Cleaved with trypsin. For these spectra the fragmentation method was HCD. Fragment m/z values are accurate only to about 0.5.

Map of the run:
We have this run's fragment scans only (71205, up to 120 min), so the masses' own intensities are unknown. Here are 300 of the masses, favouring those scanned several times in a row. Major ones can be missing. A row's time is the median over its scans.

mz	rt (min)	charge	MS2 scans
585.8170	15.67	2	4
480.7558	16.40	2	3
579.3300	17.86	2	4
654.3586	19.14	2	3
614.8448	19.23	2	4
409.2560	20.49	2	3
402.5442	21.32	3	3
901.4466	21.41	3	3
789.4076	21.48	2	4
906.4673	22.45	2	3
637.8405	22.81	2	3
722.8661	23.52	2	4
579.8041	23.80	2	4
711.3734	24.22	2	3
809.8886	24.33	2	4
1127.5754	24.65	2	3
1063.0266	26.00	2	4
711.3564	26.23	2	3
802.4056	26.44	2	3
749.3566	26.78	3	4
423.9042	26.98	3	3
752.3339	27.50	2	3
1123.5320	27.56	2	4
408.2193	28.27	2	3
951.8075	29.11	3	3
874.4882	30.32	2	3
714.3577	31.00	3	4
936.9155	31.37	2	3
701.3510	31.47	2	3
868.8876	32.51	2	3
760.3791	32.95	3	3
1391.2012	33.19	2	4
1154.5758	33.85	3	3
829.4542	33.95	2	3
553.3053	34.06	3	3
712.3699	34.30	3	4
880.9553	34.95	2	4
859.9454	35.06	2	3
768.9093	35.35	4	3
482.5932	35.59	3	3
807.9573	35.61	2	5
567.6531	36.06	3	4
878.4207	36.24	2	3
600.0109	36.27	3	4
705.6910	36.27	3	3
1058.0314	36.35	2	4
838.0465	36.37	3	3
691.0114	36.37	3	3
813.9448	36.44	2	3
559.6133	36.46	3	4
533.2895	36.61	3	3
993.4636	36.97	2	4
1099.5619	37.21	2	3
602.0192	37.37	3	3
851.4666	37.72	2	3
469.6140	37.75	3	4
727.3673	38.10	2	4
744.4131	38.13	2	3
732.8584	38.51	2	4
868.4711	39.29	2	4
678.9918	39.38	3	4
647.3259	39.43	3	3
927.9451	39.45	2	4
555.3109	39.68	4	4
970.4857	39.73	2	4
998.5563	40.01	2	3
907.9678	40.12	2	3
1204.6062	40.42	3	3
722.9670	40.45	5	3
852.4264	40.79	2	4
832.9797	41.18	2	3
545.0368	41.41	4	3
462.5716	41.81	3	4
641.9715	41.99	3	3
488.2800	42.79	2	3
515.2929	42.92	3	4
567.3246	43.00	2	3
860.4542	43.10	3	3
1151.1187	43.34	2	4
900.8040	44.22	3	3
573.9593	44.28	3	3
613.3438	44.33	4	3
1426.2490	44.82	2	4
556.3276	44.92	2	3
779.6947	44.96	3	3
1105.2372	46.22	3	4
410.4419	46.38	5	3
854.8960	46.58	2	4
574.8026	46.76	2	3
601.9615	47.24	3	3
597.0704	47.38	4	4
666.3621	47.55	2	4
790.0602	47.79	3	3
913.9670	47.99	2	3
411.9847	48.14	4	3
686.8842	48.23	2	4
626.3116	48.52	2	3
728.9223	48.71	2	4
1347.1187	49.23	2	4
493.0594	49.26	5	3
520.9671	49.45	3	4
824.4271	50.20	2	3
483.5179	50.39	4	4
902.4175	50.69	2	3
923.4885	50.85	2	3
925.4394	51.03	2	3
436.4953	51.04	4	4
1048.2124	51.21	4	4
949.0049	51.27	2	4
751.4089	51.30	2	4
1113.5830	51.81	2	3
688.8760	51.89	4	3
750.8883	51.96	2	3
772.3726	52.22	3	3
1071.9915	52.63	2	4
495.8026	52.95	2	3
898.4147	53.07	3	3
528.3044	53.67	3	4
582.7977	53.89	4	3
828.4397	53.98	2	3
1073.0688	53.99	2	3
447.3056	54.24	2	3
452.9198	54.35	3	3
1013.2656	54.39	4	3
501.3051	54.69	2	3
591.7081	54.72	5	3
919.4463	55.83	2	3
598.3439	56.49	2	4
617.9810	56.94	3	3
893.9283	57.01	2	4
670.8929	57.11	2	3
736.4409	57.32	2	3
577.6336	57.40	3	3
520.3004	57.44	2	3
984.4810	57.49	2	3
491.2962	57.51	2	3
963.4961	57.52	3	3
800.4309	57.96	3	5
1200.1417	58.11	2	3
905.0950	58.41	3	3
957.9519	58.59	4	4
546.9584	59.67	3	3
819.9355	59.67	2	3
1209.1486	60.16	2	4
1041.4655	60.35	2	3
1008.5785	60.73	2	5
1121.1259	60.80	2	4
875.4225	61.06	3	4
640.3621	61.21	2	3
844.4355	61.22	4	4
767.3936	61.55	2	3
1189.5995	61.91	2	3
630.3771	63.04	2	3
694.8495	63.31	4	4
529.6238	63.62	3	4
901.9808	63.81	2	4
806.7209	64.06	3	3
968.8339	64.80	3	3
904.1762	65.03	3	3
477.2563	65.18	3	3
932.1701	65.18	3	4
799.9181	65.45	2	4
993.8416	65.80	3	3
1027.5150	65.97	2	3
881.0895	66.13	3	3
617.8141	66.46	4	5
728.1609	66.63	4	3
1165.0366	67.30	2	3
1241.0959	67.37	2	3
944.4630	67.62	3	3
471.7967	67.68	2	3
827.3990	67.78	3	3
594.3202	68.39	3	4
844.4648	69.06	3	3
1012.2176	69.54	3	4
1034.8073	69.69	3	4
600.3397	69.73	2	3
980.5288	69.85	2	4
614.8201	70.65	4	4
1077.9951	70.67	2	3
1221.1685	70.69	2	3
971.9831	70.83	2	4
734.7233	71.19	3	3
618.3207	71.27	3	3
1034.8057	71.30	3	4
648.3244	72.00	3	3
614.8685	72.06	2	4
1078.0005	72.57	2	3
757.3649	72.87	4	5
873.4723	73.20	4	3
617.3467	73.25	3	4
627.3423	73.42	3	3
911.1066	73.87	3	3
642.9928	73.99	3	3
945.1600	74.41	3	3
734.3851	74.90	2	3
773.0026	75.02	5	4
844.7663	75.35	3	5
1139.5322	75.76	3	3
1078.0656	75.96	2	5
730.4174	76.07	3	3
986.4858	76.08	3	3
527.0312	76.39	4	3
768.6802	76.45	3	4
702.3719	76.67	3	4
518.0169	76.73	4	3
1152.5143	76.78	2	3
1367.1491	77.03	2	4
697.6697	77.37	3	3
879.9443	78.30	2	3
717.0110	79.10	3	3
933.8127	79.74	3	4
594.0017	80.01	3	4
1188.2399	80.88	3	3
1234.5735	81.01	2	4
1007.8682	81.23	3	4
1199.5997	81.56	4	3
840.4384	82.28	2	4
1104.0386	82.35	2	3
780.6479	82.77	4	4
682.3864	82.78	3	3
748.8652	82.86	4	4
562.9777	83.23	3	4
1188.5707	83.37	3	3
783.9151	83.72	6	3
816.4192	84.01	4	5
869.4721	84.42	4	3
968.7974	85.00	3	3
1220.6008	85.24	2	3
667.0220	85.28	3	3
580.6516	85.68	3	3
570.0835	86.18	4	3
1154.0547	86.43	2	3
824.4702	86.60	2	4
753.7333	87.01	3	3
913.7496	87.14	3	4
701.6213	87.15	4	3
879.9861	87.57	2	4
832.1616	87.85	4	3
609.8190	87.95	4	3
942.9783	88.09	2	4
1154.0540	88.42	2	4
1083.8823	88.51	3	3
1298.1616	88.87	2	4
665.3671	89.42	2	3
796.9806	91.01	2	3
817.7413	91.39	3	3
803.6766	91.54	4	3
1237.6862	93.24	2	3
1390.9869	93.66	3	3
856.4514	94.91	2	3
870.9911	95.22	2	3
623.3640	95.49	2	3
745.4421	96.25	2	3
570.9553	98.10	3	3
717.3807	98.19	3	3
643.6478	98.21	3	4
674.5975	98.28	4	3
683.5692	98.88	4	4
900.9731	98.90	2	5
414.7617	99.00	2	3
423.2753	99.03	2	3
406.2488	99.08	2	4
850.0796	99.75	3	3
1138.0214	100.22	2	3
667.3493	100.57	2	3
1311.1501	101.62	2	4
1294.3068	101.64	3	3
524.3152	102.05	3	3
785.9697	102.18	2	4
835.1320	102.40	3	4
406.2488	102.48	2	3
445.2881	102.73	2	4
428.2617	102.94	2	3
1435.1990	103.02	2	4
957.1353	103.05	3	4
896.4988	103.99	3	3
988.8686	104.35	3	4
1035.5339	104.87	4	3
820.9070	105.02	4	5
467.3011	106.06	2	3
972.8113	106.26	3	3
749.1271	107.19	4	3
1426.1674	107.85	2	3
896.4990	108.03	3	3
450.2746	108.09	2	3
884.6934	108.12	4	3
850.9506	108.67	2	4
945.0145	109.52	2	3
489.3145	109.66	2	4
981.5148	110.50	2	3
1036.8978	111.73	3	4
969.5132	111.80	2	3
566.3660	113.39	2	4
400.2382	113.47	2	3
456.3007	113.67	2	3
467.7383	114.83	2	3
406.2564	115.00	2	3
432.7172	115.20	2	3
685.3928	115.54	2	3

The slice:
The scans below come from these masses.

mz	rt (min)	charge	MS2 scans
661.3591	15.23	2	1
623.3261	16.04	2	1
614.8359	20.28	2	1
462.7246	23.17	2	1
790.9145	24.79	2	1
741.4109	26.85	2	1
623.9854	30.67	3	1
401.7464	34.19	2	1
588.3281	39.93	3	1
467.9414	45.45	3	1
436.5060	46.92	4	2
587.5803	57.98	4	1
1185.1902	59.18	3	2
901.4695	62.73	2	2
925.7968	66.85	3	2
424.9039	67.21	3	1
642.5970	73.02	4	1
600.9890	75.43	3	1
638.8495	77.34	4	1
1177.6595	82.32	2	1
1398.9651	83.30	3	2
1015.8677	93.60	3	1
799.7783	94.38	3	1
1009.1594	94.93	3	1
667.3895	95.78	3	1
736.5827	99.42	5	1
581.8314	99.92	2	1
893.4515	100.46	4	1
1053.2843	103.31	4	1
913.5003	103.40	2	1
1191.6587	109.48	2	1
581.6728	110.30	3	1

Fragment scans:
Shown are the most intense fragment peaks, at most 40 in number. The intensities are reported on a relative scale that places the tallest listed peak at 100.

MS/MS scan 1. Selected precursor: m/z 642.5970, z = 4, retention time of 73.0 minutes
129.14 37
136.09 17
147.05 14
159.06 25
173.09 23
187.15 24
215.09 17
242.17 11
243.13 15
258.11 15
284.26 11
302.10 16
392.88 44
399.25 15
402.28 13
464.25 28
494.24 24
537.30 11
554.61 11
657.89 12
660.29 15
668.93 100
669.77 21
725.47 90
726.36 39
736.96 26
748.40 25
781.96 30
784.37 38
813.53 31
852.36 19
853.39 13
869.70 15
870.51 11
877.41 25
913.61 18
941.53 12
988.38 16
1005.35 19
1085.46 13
Labelled peaks:
147.05 y1 +K
464.25 y4 +GLM(+15.99)
748.40 y7 +GNI
877.41 y8 +E
1005.35 y9 +Q
668.93 b11^2+
725.47 b12^2+ +L
781.96 b13^2+ +I
129.14 y1-H2O
988.38 y9-NH3
660.29 b11-NH3^2+ or b11-H2O^2+
136.09 imm Y
Peptide: KYTNRGLQFLDLIQEGNIGLM(+15.99)K
Estimated confidence: 90%
Could also be: none

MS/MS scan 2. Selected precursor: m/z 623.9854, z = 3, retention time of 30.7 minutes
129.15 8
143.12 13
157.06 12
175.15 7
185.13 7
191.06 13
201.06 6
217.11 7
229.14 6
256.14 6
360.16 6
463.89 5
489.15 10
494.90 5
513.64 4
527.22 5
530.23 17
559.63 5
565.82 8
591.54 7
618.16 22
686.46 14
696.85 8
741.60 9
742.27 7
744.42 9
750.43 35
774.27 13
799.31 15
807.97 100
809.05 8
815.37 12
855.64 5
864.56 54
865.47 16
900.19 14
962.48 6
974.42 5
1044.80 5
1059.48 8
Labelled peaks:
175.15 y1 +R
360.16 y3 +QG
489.15 y4 +E
618.16 y5 +E
774.27 y7 +GV
974.42 y9 +EA
565.82 y10^2+ +R
686.46 y12^2+ +QL
750.43 y13^2+ +Q
807.97 y14^2+ +D
864.56 y15^2+ +I
900.19 y16^2+ +A
143.12 b2 +AA
256.14 b3 +I
157.06 y1-H2O
741.60 y13-H2O^2+ or y13-NH3^2+
799.31 y14-NH3^2+ or y14-H2O^2+
Peptide: AAIDQQLREAGVEEQGR
Estimated confidence: 99%
Could also be: none

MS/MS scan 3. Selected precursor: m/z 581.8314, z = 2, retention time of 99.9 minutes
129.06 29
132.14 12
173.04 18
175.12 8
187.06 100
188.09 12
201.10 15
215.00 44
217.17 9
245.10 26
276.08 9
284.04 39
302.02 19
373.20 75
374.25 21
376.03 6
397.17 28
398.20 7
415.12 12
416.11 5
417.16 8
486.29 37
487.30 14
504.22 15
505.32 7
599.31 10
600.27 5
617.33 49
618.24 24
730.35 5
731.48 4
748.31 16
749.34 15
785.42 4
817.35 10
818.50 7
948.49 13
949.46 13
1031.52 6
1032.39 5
Labelled peaks:
132.14 y1 +I
245.10 y2 +I
373.20 y3 +K
617.33 y5 +PF
748.31 y6 +M
948.49 y8 +SI
215.00 b2 +DV
302.02 b3 +S
415.12 b4 +I
1031.52 b9
599.31 y5-H2O
730.35 y6-H2O
284.04 b3-H2O
397.17 b4-H2O
187.06 a2
374.25 y3 iso1
398.20 b4-H2O iso1
416.11 b4 iso1
618.24 y5 iso1
1032.39 b9 iso1
Peptide: DVSIMPFKII
Estimated confidence: 99%
Could also be: none

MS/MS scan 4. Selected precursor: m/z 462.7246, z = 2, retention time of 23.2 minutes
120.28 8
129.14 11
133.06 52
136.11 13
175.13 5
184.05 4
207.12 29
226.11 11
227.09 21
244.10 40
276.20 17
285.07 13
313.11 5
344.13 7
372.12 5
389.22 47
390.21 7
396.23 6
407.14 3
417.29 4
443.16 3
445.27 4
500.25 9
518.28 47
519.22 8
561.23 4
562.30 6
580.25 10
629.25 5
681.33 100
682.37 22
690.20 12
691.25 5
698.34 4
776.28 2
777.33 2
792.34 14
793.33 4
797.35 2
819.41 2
Labelled peaks:
276.20 y2 +RT
389.22 y3 +I
518.28 y4 +E
681.33 y5 +Y
244.10 b2 +DQ
407.14 b3 +Y
372.12 y3-NH3
500.25 y4-H2O
792.34 y6-NH3
396.23 y6-H2O^2+
226.11 b2-H2O
227.09 b2-NH3
136.11 imm Y
519.22 y4 iso1
682.37 y5 iso1
793.33 y6-NH3 iso1
Peptide: DQYEIRT
Estimated confidence: 99%
Could also be: none

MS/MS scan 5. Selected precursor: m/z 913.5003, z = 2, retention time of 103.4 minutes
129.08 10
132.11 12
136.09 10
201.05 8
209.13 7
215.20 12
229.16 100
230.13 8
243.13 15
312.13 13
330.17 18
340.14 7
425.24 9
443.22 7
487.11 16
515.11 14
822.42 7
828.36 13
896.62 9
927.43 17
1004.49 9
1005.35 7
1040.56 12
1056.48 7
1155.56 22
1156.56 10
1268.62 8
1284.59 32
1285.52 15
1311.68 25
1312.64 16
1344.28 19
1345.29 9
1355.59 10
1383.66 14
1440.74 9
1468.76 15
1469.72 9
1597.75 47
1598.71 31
Labelled peaks:
132.11 y1 +L
229.16 y2 +P
828.36 y7
927.43 y8 +V
1040.56 y9 +L
1155.56 y10 +D
1284.59 y11 +E
1383.66 y12 +V
243.13 b2 +LE
330.17 b3 +S
443.22 b4 +L
1268.62 b11
1355.59 b12 +S
1468.76 b13 +I
1597.75 b14 +E
340.14 y3-H2O
312.13 b3-H2O
425.24 b4-H2O
215.20 a2
1440.74 a13
1156.56 y10 iso1
1285.52 y11 iso1
1469.72 b13 iso1
1598.71 b14 iso1
Peptide: LESLVEDLVNRSIEPL
Estimated confidence: 99%
Could also be: none

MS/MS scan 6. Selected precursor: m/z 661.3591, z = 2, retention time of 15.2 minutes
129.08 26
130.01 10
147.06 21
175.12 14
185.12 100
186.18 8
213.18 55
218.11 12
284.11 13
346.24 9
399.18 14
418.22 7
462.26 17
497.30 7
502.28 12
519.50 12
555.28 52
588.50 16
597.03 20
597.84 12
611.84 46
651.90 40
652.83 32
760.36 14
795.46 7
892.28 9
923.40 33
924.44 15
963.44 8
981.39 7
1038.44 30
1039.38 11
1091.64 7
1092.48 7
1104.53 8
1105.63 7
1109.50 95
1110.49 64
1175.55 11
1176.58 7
Labelled peaks:
147.06 y1 +K
218.11 y2 +A
346.24 y3 +K
502.28 y4 +R
760.36 y6 +EE
923.40 y7 +Y
462.26 y7^2+
1038.44 y8 +D
1109.50 y9 +A
555.28 y9^2+
611.84 y10^2+ +I
213.18 b2 +VI
284.11 b3 +A
399.18 b4 +D
1104.53 b9
1175.55 b10 +A
588.50 b10^2+
129.08 y1-H2O
1091.64 y9-H2O
185.12 a2
651.90 parent-H2O^2+
924.44 y7 iso1
1039.38 y8 iso1
1105.63 b9 iso1
1110.49 y9 iso1
1176.58 b10 iso1
Peptide: VIADYEERKAK
Estimated confidence: 99%
Could also be: none

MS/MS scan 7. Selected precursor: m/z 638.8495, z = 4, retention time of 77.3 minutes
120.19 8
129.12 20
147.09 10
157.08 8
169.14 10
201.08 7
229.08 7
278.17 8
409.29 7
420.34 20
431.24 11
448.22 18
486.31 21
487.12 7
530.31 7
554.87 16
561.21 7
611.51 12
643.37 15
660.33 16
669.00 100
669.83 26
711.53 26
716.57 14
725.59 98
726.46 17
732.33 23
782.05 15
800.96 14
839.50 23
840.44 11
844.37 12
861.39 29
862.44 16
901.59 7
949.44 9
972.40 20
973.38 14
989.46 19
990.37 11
Labelled peaks:
147.09 y1 +K
278.17 y2 +M
448.22 y4 +GL
561.21 y5 +I
732.33 y7 +GN
861.39 y8 +E
989.46 y9 +Q
554.87 b9^2+
611.51 b10^2+ +L
669.00 b11^2+ +D
725.59 b12^2+ +L
782.05 b13^2+ +I
129.12 y1-H2O
844.37 y8-NH3
972.40 y9-NH3
716.57 b12-H2O^2+
901.59 b15-H2O^2+
431.24 y8^2+ or y4-NH3
120.19 imm F
862.44 y8 iso1
973.38 y9-NH3 iso1
990.37 y9 iso1
Peptide: KYTNRGLQFLDLIQEGNIGLMK selected as M+1
Estimated confidence: 99%
Could also be: none

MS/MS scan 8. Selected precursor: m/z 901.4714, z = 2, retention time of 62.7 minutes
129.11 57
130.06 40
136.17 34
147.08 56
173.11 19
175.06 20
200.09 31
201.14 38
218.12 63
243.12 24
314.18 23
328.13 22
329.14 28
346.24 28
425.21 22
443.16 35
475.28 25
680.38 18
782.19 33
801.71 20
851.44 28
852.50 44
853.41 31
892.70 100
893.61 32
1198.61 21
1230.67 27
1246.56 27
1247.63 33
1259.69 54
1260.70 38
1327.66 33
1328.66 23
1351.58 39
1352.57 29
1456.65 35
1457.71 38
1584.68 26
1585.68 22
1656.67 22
Labelled peaks:
147.08 y1 +K
218.12 y2 +A
346.24 y3 +Q
475.28 y4 +E
1246.56 y10
680.38 y11^2+ +L
801.71 y13^2+ +LE
201.14 b2 +Q(+0.98)A
314.18 b3 +L
443.16 b4 +E
1198.61 b10
1327.66 b11 +E
1456.65 b12 +E
1584.68 b13 +Q
129.11 y1-H2O
200.09 y2-H2O
328.13 y3-H2O
329.14 y3-NH3
425.21 b4-H2O
173.11 a2
892.70 parent-H2O^2+
1328.66 b11 iso1
1457.71 b12 iso1
1585.68 b13 iso1
Peptide: Q(+0.98)ALELPRELFEEQAK
Estimated confidence: 98%
Could also be: none

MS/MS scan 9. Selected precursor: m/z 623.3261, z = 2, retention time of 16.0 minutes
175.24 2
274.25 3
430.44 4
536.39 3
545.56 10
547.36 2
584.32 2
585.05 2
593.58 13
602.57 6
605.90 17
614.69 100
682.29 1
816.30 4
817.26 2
Labelled peaks:
175.24 y1 +R
274.25 y2 +V
430.44 y3 +R
545.56 y4 +D
602.57 y5 +G
547.36 b4
816.30 b7 +PGD
536.39 b9^2+ +RV
584.32 y5-H2O
614.69 parent-H2O^2+
817.26 b7 iso1
Peptide: ENFRPGDRVR
Estimated confidence: 99%
Could also be: none

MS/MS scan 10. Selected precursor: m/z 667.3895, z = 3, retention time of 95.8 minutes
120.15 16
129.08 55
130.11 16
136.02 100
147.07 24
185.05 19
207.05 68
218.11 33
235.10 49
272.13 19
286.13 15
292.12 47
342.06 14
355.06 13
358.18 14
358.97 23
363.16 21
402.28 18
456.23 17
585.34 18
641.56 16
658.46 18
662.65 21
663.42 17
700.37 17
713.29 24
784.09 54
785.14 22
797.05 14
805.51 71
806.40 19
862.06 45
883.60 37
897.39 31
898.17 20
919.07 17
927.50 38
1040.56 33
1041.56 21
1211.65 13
Labelled peaks:
272.13 y2 +PR
456.23 y4 +AI
585.34 y5 +E
713.29 y6 +K
927.50 y8 +TI
1040.56 y9 +I
1211.65 y10 +K(+43.01)
805.51 y14^2+
883.60 y16^2+ +GV
919.07 y17^2+ +A
235.10 b2 +YA
292.12 b3 +G
207.05 a2
363.16 a4
136.02 imm Y
1041.56 y9 iso1
Peptide: YAGVGDIIK(+43.01)ITIKEAIPR
Estimated confidence: 90%
Could also be: none

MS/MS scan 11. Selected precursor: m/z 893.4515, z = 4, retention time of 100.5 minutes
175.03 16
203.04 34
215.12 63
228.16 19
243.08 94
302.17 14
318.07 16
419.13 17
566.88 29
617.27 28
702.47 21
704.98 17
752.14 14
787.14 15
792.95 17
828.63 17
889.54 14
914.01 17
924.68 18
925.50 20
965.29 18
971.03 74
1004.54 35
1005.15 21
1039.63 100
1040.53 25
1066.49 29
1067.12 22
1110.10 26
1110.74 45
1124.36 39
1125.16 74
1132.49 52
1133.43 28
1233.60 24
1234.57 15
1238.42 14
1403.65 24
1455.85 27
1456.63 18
Labelled peaks:
1132.49 y9
566.88 y9^2+
1233.60 y10 +T
617.27 y10^2+
1403.65 y12 +GI
702.47 y12^2+
752.14 y13^2+ +V
1455.85 y25^2+
1004.54 y26^3+ +T
243.08 b2 +IE
215.12 a2
1066.49 y18^2+ or y28^3+
1133.43 y9 iso1
1234.57 y10 iso1
Peptide: IEMGETPEQAVVRELQEEVGITPQHFSLFEK
Estimated confidence: 90%
Could also be: none

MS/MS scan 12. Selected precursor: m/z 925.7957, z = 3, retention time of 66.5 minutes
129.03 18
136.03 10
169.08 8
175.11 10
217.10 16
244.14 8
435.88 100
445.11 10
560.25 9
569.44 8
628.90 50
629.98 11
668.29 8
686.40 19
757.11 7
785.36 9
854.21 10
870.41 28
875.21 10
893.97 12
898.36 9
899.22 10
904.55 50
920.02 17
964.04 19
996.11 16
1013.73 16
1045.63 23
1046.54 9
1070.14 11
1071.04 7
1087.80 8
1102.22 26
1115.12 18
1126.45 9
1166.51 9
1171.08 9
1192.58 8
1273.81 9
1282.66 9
Labelled peaks:
175.11 y1 +R
870.41 y7
435.88 y7^2+
628.90 y11^2+
875.21 y15^2+
996.11 y17^2+ +IE
1045.63 y18^2+ +V
1102.22 y19^2+ +L
217.10 b2 +TD
445.11 b4 +LD
785.36 b7 +KLV
898.36 b8 +I
668.29 b6-H2O
686.40 b6 or y12^2+
1166.51 b21^2+ or y20^2+
920.02 parent-H2O^3+
Peptide: TDLDKLVIEM(+15.99)ETN(+0.98)GTIDPEEAIRR
Estimated confidence: 90%
Could also be: none

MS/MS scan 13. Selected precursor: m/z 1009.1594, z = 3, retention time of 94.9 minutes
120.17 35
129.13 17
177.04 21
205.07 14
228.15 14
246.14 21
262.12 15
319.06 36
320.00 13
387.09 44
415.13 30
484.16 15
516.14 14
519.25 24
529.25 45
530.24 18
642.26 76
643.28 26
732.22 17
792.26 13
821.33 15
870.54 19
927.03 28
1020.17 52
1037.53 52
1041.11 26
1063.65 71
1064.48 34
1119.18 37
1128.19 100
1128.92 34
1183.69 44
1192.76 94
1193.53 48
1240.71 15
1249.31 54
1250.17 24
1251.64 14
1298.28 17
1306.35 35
Labelled peaks:
246.14 y2 +VK
519.25 y5 +SAD
1037.53 y9
821.33 y14^2+
870.54 y15^2+ +V
927.03 y16^2+ +L
1020.17 y18^2+ +GE
1063.65 y19^2+ +S
1128.19 y20^2+ +E
1192.76 y21^2+ +E
1249.31 y22^2+ +L
1306.35 y23^2+ +N
415.13 b4
529.25 b5 +N
642.26 b6 +L
129.13 y1-H2O
228.15 y2-H2O
1119.18 y20-H2O^2+
120.17 imm F
530.24 b5 iso1
643.28 b6 iso1
Peptide: (-17.03)-QVGFNLEESGELVNLFNDPQRHSADVK
Estimated confidence: 90%
Could also be: none

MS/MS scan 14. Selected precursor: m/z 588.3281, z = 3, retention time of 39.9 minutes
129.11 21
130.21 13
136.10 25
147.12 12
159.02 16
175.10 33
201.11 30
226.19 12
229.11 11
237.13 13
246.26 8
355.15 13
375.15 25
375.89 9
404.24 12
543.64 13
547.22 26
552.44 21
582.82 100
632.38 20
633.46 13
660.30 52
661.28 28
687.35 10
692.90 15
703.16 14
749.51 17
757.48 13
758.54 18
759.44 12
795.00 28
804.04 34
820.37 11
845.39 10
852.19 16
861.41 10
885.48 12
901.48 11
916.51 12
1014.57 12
Labelled peaks:
175.10 y1 +R
749.51 y6
552.44 y9^2+ +PQE
804.04 y14^2+
547.22 b5
660.30 b6 +L
757.48 b7 +P
885.48 b8 +Q
1014.57 b9 +E
129.11 a1
632.38 a6
795.00 b14^2+ or y14-H2O^2+
136.10 imm Y
661.28 b6 iso1
Peptide: RGIGYLPQEASIFRR
Estimated confidence: 99%
Could also be: none

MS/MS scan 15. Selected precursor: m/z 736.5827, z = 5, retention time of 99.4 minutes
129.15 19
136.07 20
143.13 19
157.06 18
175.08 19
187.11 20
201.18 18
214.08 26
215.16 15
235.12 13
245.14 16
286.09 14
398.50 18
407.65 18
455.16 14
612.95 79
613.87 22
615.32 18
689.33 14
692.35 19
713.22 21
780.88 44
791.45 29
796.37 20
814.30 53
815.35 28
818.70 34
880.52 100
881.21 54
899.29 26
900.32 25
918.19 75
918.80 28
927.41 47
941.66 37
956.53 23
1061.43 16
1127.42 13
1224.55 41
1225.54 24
Labelled peaks:
175.08 y1 +R
692.35 y5
1127.42 y10
1224.55 y11 +P
612.95 y11^2+
689.33 y18^3+
780.88 y21^3+ +SGM
818.70 y22^3+ +L
880.52 y24^3+ +GE
918.19 y25^3+ +I
187.11 b2 +VS
713.22 b7
814.30 b8 +T
407.65 b8^2+
927.41 b9 +I
157.06 y1-H2O
796.37 b8-H2O
815.35 b8 iso1
1225.54 y11 iso1
Peptide: VSRPSADTIIGELSGMAK(+42.01)DFLSHPGGIAHFEQLR
Estimated confidence: 30%
Could also be: none

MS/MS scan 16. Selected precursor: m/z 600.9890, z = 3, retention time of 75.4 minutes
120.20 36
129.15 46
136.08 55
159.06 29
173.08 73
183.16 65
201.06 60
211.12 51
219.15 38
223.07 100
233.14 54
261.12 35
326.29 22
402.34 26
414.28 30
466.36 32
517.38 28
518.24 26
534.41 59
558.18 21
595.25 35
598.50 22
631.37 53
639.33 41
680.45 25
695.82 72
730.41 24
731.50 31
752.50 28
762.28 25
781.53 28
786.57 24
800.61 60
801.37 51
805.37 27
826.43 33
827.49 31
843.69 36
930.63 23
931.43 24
Labelled peaks:
631.37 y5
730.41 y6 +V
930.63 y8 +EA
639.33 y11^2+ +SEM
695.82 y12^2+ +I
752.50 y13^2+ +L
534.41 y14^3+ +P
201.06 b2 +AE
173.08 a2
805.37 b15-NH3^2+ or b15-H2O^2+
595.25 parent-H2O^3+
Peptide: AEPLISEMEAVINKTR
Estimated confidence: 99%
Could also be: none

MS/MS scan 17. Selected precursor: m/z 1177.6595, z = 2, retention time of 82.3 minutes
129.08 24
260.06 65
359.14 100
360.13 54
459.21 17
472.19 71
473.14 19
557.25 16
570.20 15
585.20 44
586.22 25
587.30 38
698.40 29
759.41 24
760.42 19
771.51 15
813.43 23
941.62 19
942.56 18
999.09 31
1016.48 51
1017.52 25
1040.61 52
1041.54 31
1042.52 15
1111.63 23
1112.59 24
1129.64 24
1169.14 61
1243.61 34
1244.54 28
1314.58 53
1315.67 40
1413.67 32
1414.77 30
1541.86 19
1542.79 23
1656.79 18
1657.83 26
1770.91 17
Labelled peaks:
459.21 y4
587.30 y5 +Q
759.41 y7 +GD
1016.48 y10 +GSL
1129.64 y11 +L
1243.61 y12 +N
1314.58 y13 +A
1413.67 y14 +V
1541.86 y15 +K
771.51 y15^2+
1656.79 y16 +D
260.06 b2 +MQ
359.14 b3 +V
472.19 b4 +I
585.20 b5 +L
698.40 b6 +L
813.43 b7 +D
941.62 b8 +K
1040.61 b9 +V
1111.63 b10 +A
129.08 y1-H2O
570.20 y5-NH3
557.25 a5
1112.59 y11-NH3 or y21^2+
473.14 b4 iso1
1017.52 y10 iso1
1041.54 b9 iso1
1244.54 y12 iso1
1315.67 y13 iso1
1414.77 y14 iso1
1542.79 y15 iso1
Peptide: MQVILLDKVANLGSLGDQVNVK
Estimated confidence: 99%
Could also be: none

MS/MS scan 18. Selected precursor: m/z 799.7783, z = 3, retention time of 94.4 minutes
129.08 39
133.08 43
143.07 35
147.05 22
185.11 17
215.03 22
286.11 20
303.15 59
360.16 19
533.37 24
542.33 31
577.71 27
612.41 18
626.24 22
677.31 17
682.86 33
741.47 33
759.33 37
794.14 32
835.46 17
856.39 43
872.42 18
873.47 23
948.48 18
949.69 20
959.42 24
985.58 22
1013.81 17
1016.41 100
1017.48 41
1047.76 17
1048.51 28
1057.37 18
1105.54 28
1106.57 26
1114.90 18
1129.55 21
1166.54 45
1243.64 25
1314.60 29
Relative to scan 17, the neutral mass is about 43.01 Da heavier. Recurring here: that scan's y7, y10, y11, y12 and y13. Moved by the same mass: scan 17's b2 to 303.15, b6 to 741.47, b7 to 856.39.
Labelled peaks:
147.05 y1 +K
360.16 y3 +NV
759.33 y7
872.42 y8 +L
959.42 y9 +S
1016.41 y10 +G
1129.55 y11 +L
1243.64 y12 +N
1314.60 y13 +A
1048.51 y20^2+
303.15 b2 +(+43.01)-MQ
741.47 b6
856.39 b7 +D
542.33 b9^2+ +KV
577.71 b10^2+ +A
129.08 y1-H2O
626.24 b11-NH3^2+ or b11-H2O^2+
682.86 b12-H2O^2+ or b12-NH3^2+
1017.48 y10 iso1
Peptide: (+43.01)-MQVILLDKVANLGSLGDQVNVK
Estimated confidence: 65%
Could also be: none

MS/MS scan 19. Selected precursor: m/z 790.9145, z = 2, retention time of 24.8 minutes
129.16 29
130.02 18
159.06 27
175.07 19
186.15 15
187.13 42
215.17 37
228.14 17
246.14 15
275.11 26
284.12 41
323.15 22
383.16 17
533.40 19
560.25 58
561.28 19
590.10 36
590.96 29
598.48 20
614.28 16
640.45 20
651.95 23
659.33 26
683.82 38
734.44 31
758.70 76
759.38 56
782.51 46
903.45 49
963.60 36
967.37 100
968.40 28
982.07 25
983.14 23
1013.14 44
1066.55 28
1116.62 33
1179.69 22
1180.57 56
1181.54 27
Labelled peaks:
967.37 y9
1066.55 y10 +V
1180.57 y11 +N
640.45 y12^2+ +V
683.82 y13^2+ +S
734.44 y14^2+ +T
215.17 b2 +IT
614.28 b6
129.16 y1-H2O
186.15 y2-H2O
284.12 b3-H2O
383.16 b4-H2O
187.13 a2
968.40 y9 iso1
1181.54 y11 iso1
Peptide: ITSVNVGGM(+15.99)AFRQGK
Estimated confidence: 90%
Could also be: none

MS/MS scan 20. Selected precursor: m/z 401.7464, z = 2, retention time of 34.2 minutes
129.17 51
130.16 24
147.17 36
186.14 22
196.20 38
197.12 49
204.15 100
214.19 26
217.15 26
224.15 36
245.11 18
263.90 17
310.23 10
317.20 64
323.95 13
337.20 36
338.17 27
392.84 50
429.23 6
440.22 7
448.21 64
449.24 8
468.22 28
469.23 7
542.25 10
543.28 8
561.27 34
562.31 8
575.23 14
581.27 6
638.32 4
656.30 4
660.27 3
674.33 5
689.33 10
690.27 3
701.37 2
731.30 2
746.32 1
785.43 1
Labelled peaks:
147.17 y1 +K
204.15 y2 +G
317.20 y3 +L
448.21 y4 +M
561.27 y5 +I
674.33 y6 +L
656.30 b6
129.17 y1-H2O
186.14 y2-H2O
224.15 b2-H2O
337.20 b3-H2O
468.22 b4-H2O
581.27 b5-H2O
638.32 b6-H2O
214.19 a2
392.84 parent-H2O^2+
449.24 y4 iso1
562.31 y5 iso1
Peptide: QLIMLGK
Estimated confidence: 99%
Could also be: none

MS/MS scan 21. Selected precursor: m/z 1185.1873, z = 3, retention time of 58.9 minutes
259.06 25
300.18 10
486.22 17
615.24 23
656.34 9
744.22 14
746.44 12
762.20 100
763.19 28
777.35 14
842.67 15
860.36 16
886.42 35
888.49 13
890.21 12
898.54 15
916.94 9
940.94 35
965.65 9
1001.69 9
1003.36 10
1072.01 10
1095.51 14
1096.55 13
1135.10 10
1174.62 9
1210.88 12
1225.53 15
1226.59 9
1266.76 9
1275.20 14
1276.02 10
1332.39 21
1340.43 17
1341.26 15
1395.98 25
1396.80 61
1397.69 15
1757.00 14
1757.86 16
Labelled peaks:
762.20 y7
890.21 y8 +Q
860.36 b15^2+
916.94 b16^2+ +L
1210.88 b21^2+
1332.39 b23^2+ +EN
1396.80 b24^2+ +Q
259.06 y2-H2O
744.22 y7-H2O
1266.76 b22-H2O^2+
656.34 a6
763.19 y7 iso1
Peptide: LIRDGEAM(+15.99)PVENHLQLNDETEENQPDSGEEE
Estimated confidence: 60%
Could also be: none

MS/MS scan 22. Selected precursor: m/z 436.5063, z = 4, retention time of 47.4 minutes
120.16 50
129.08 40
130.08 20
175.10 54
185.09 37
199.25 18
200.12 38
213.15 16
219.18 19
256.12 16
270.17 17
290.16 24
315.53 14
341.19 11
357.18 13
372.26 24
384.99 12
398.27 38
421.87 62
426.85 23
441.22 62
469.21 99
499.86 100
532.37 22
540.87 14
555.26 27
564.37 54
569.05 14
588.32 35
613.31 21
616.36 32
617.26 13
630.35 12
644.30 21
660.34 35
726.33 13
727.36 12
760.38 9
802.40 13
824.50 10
Labelled peaks:
175.10 y1 +R
290.16 y2 +N(+0.98)
630.35 y5 +AIR
372.26 y6^2+ +I
421.87 y7^2+ +V
499.86 y9^2+ +GV
564.37 y10^2+ +E
270.17 b2 +RL
398.27 b3 +Q
200.12 b3^2+
469.21 b4 +A
616.36 b5 +F
802.40 b7 +EG
613.31 y5-NH3
129.08 a1
120.16 imm F
617.26 b5 iso1
Peptide: RLQAFEGVVIAIRN(+0.98)R
Estimated confidence: 99%
Could also be: none

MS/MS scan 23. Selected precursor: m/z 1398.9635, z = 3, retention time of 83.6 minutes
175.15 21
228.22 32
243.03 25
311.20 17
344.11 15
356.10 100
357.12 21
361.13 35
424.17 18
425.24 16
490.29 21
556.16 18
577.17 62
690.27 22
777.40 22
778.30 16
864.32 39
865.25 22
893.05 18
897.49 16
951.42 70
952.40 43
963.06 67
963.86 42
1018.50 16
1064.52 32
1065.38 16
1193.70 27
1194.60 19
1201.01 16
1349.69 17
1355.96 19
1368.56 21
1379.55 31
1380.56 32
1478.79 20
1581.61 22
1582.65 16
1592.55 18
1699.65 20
Labelled peaks:
175.15 y1 +R
361.13 y2 +W
490.29 y3 +E
577.17 y4 +S
690.27 y5 +I
777.40 y6 +S
864.32 y7 +S
951.42 y8 +S
1064.52 y9 +L
1379.55 y12 +GEE
1581.61 y14 +SD
1478.79 y27^2+
1592.55 y29^2+ +NL
1699.65 y31^2+ +VD
228.22 b2 +LN
356.10 b3 +Q
556.16 b5 +LS
897.49 b8 +NQV
344.11 y2-NH3
963.06 b17^2+ or y17^2+
1193.70 y22^2+ or y10
357.12 b3 iso1
865.25 y7 iso1
952.40 y8 iso1
1065.38 y9 iso1
1380.56 y12 iso1
1582.65 y14 iso1
Peptide: LNQLSNQVDNLRLADN(+0.98)DSDGSPMDSDGEELSSSISEWR
Estimated confidence: 35%
Could also be: LNQLSNQVDNLRLADNDSDGSPMDSDGEELSSSISEWR selected as M+1 20%; LNQLSNQVDN(+0.98)LRLADNDSDGSPMDSDGEELSSSISEWR 15%; LNQLSNQVDNLR(+0.98)LADNDSDGSPMDSDGEELSSSISEWR 10%

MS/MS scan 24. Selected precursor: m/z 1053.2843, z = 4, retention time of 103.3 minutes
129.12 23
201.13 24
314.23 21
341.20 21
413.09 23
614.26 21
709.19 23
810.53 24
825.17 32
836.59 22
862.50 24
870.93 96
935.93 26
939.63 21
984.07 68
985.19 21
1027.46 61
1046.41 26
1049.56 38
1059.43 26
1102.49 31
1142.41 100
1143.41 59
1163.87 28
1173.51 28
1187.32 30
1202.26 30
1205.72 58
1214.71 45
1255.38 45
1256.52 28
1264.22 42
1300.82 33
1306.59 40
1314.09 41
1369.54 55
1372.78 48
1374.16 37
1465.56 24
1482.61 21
Labelled peaks:
825.17 y6
413.09 y6^2+
1027.46 y8 +SD
1142.41 y9 +D
1255.38 y10 +L
1369.54 y11 +N
1482.61 y12 +L
201.13 b2 +LS
614.26 b6
1163.87 b22^2+
1214.71 b23^2+ +T
1465.56 y12-NH3
709.19 b7-H2O
1205.72 b23-H2O^2+
1143.41 y9 iso1
1256.52 y10 iso1
Peptide: LSN(+0.98)AQVIDVTKMPNNGRVIFGATVTVLNLDSDEEQTYR selected as M+1
Estimated confidence: 40%
Could also be: LSNAQVIDVTKMPNN(+0.98)GRVIFGATVTVLNLDSDEEQTYR selected as M+1 35%; LSNAQ(+0.98)VIDVTKMPNNGRVIFGATVTVLNLDSDEEQTYR selected as M+1 5%; LSNAQVIDVTKMPN(+0.98)NGRVIFGATVTVLNLDSDEEQTYR selected as M+1 5%

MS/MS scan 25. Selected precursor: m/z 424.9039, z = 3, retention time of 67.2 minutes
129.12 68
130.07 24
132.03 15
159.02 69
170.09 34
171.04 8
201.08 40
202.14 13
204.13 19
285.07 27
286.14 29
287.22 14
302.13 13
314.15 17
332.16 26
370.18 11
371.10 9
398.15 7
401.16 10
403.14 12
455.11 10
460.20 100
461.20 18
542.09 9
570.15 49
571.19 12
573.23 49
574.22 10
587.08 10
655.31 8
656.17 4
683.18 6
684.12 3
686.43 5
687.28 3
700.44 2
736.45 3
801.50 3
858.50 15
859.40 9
Labelled peaks:
204.13 y2 +GK
332.16 y3 +K
403.14 y4 +A
460.20 y5 +G
573.23 y6 +L
686.43 y7 +I
801.50 y8 +D
401.16 y8^2+
858.50 y9 +G
302.13 b2 +WD
587.08 b5 +LGD
700.44 b6 +I
129.12 y1-H2O
314.15 y3-H2O
159.02 imm W
461.20 y5 iso1
574.22 y6 iso1
687.28 y7 iso1
859.40 y9 iso1
Peptide: WDLGDILGAKGK
Estimated confidence: 99%
Could also be: none

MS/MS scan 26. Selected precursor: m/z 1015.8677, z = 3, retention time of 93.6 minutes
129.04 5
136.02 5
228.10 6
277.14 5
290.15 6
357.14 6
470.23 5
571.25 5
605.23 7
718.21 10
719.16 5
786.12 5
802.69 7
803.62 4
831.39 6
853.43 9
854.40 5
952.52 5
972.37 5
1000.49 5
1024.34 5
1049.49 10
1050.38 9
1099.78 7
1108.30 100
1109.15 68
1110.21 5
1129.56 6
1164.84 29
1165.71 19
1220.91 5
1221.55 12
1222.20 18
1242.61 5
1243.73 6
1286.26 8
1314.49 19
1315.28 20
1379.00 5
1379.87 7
Labelled peaks:
952.52 y8
1049.49 y9 +P
802.69 y14^2+
1108.30 y20^2+
1164.84 y21^2+ +I
1221.55 y22^2+ +L
1314.49 y24^2+ +GE
1379.00 y25^2+ +E
290.15 b3 +AAF
605.23 b6 +EGE
718.21 b7 +L
831.39 b8 +I
228.10 y2-H2O
136.02 imm Y
719.16 b7 iso1
Peptide: AAFEGELIPASQIDRLATLPTYEEAIAR
Estimated confidence: 90%
Could also be: none

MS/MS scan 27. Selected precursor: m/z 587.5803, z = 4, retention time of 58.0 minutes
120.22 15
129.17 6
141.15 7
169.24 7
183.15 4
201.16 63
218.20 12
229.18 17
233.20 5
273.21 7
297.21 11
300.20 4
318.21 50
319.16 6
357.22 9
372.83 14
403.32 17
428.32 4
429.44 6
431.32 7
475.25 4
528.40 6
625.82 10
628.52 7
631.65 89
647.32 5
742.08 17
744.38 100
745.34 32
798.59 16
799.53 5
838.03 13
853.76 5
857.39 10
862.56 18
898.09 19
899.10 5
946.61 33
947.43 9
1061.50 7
Labelled peaks:
218.20 y2 +AK
528.40 y9^2+
628.52 y11^2+ +AE
742.08 y13^2+ +NI
798.59 y14^2+ +I
862.56 y15^2+ +Q
898.09 y16^2+ +A
946.61 y17^2+ +P
631.65 y17^3+
229.18 b2 +DI
300.20 b3 +A
357.22 b4 +G
129.17 y1-H2O
853.76 y15-H2O^2+
201.16 a2
Peptide: DIAGVPAQINIAEVRKPELDAK
Estimated confidence: 99%
Could also be: none

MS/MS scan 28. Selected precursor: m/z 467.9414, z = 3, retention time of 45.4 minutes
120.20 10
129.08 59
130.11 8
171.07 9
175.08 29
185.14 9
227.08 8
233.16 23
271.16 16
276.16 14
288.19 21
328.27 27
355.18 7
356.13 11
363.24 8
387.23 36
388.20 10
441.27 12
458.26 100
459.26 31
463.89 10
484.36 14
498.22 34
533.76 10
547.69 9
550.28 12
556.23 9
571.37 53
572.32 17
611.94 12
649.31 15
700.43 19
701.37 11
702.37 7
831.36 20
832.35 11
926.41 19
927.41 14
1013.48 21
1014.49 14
Labelled peaks:
175.08 y1 +R
288.19 y2 +L
387.23 y3 +V
458.26 y4 +A
571.37 y5 +I
700.43 y6 +E
1013.48 y9 +SPE
702.37 b6
831.36 b7 +E
271.16 y2-NH3
441.27 y4-NH3
498.22 y9-H2O^2+
556.23 b5-NH3
233.16 a2
463.89 y8^2+ or b8-H2O^2+
926.41 y8 or b8-H2O
388.20 y3 iso1
459.26 y4 iso1
572.32 y5 iso1
701.37 y6 iso1
832.35 b7 iso1
1014.49 y9 iso1
Peptide: LFKSPEEIAVLR
Estimated confidence: 99%
Could also be: none

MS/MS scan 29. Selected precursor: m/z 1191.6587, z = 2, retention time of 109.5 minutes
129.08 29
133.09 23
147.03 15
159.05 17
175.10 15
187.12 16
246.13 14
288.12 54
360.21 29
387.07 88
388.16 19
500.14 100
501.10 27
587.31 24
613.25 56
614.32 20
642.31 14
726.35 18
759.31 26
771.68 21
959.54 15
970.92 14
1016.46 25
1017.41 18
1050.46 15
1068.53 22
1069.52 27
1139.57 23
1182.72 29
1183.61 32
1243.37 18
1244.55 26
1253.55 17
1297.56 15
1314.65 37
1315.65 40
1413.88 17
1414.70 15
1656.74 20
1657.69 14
Relative to scan 17, this peptide measures about 28.00 Da heavier. Shared peaks include that scan's y5, y7, y10, y13, y14, y15^2+ and y16. Shifted by that mass: scan 17's b2 to 288.12, b3 to 387.07, b4 to 500.14, b5 to 613.25, b6 to 726.35.
Labelled peaks:
147.03 y1 +K
246.13 y2 +V
360.21 y3 +N
587.31 y5 +QV
759.31 y7 +GD
959.54 y9 +SL
1016.46 y10 +G
1314.65 y13 +ANL
1413.88 y14 +V
771.68 y15^2+ +K
1656.74 y16 +D
288.12 b2 +(+27.99)-MQ
387.07 b3 +V
500.14 b4 +I
613.25 b5 +L
726.35 b6 +L
1068.53 b9 +DKV
1139.57 b10 +A
1253.55 b11 +N
129.08 y1-H2O
1297.56 y13-NH3
1050.46 b9-H2O
1182.72 parent-H2O^2+
1183.61 parent-NH3^2+
388.16 b3 iso1
501.10 b4 iso1
614.32 b5 iso1
1017.41 y10 iso1
1414.70 y14 iso1
1657.69 y16 iso1
Peptide: (+27.99)-MQVILLDKVANLGSLGDQVNVK
Estimated confidence: 90%
Could also be: none

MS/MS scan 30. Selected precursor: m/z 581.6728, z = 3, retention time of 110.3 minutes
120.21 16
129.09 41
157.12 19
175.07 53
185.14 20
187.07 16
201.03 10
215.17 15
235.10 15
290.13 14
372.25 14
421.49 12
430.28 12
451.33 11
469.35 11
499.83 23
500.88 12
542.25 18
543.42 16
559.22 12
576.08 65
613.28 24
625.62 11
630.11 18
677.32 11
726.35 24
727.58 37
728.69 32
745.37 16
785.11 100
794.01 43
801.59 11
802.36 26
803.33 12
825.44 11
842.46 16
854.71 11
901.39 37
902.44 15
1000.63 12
The same neutral mass as scan 22, at another charge, but 63 min later. Recurring here: scan 22's b4, b7, y1, y2, y6^2+ and y9^2+.
Labelled peaks:
175.07 y1 +R
290.13 y2 +N(+0.98)
559.22 y4 +IR
372.25 y6^2+ +IA
842.46 y7 +V
499.83 y9^2+ +GV
794.01 y14^2+
469.35 b4
235.10 b4^2+
745.37 b6 +FE
802.36 b7 +G
901.39 b8 +V
451.33 b8^2+
1000.63 b9 +V
727.58 b13^2+
785.11 b14^2+ +N(+0.98)
157.12 y1-H2O
542.25 y4-NH3
613.28 y5-NH3
726.35 y6-NH3
825.44 y7-NH3
129.09 a1
803.33 b7 iso1
902.44 b8 iso1
Peptide: RLQAFEGVVIAIRN(+0.98)R
Estimated confidence: 90%
Could also be: none

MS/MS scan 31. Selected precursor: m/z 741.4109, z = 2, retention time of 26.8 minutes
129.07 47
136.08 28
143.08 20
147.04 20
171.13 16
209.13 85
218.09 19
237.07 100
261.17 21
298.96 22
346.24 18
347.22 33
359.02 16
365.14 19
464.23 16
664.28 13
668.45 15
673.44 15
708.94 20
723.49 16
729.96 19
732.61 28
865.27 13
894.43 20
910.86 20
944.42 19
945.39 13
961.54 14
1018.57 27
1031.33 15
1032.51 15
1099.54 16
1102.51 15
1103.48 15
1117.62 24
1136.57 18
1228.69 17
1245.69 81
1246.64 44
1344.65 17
Labelled peaks:
147.04 y1 +K
218.09 y2 +A
346.24 y3 +K
1018.57 y9
1117.62 y10 +V
1245.69 y11 +Q
1344.65 y12 +V
237.07 b2 +HV
365.14 b3 +Q
464.23 b4 +V
664.28 b6 +AE
894.43 b8 +MV
1136.57 b10 +IE
668.45 b12^2+ +KA
129.07 y1-H2O
1099.54 y10-H2O
1228.69 y11-NH3
347.22 b3-H2O
209.13 a2
732.61 parent-H2O^2+
1246.64 y11 iso1
Peptide: HVQVAEMVIEKAK
Estimated confidence: 99%
Could also be: none

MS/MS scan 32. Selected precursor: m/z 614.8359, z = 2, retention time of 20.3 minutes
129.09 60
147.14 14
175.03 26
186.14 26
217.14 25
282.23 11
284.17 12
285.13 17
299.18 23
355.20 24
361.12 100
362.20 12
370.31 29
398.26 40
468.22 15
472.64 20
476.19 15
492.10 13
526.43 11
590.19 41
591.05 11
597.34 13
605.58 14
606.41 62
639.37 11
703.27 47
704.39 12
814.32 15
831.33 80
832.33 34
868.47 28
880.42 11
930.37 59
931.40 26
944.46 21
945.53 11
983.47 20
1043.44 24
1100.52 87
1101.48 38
Labelled peaks:
175.03 y1 +R
361.12 y3 +GE
476.19 y4 +N(+0.98)
590.19 y5 +N
703.27 y6 +I
831.33 y7 +Q
930.37 y8 +V
1043.44 y9 +L
1100.52 y10 +G
186.14 b2 +KG
299.18 b3 +L
398.26 b4 +V
639.37 b6 +QI
868.47 b8 +NN(+0.98)
814.32 y7-NH3
282.23 b3-NH3
370.31 a4
605.58 parent-H2O^2+
362.20 y3 iso1
591.05 y5 iso1
704.39 y6 iso1
832.33 y7 iso1
931.40 y8 iso1
1101.48 y10 iso1
Peptide: KGLVQINN(+0.98)GER
Estimated confidence: 98%
Could also be: none

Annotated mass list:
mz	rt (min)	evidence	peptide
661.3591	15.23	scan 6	VIADYEERKAK
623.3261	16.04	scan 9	ENFRPGDRVR
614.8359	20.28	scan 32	KGLVQINN(+0.98)GER
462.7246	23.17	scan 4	DQYEIRT
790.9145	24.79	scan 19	ITSVNVGGM(+15.99)AFRQGK
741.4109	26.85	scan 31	HVQVAEMVIEKAK
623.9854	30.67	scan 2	AAIDQQLREAGVEEQGR
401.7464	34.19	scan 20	QLIMLGK
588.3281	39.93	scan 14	RGIGYLPQEASIFRR
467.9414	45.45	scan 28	LFKSPEEIAVLR
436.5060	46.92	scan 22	RLQAFEGVVIAIRN(+0.98)R
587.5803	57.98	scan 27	DIAGVPAQINIAEVRKPELDAK
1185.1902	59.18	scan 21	LIRDGEAM(+15.99)PVENHLQLNDETEENQPDSGEEE (uncertain)
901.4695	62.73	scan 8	Q(+0.98)ALELPRELFEEQAK
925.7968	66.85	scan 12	TDLDKLVIEM(+15.99)ETN(+0.98)GTIDPEEAIRR
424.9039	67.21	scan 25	WDLGDILGAKGK
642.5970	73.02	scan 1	KYTNRGLQFLDLIQEGNIGLM(+15.99)K
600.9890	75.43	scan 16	AEPLISEMEAVINKTR
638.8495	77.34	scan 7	KYTNRGLQFLDLIQEGNIGLMK selected as M+1
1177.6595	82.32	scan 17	MQVILLDKVANLGSLGDQVNVK
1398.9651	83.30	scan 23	LNQLSNQVDNLRLADN(+0.98)DSDGSPMDSDGEELSSSISEWR (modification uncertain)
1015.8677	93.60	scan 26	AAFEGELIPASQIDRLATLPTYEEAIAR
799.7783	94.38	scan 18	(+43.01)-MQVILLDKVANLGSLGDQVNVK (uncertain)
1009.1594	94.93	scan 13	(-17.03)-QVGFNLEESGELVNLFNDPQRHSADVK
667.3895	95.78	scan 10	YAGVGDIIK(+43.01)ITIKEAIPR
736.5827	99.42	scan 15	VSRPSADTIIGELSGMAK(+42.01)DFLSHPGGIAHFEQLR (only a guess)
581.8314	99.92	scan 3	DVSIMPFKII
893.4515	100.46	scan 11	IEMGETPEQAVVRELQEEVGITPQHFSLFEK
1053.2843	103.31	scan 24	LSN(+0.98)AQVIDVTKMPNNGRVIFGATVTVLNLDSDEEQTYR selected as M+1 (uncertain)
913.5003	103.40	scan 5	LESLVEDLVNRSIEPL
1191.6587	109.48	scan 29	(+27.99)-MQVILLDKVANLGSLGDQVNVK
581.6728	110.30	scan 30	RLQAFEGVVIAIRN(+0.98)R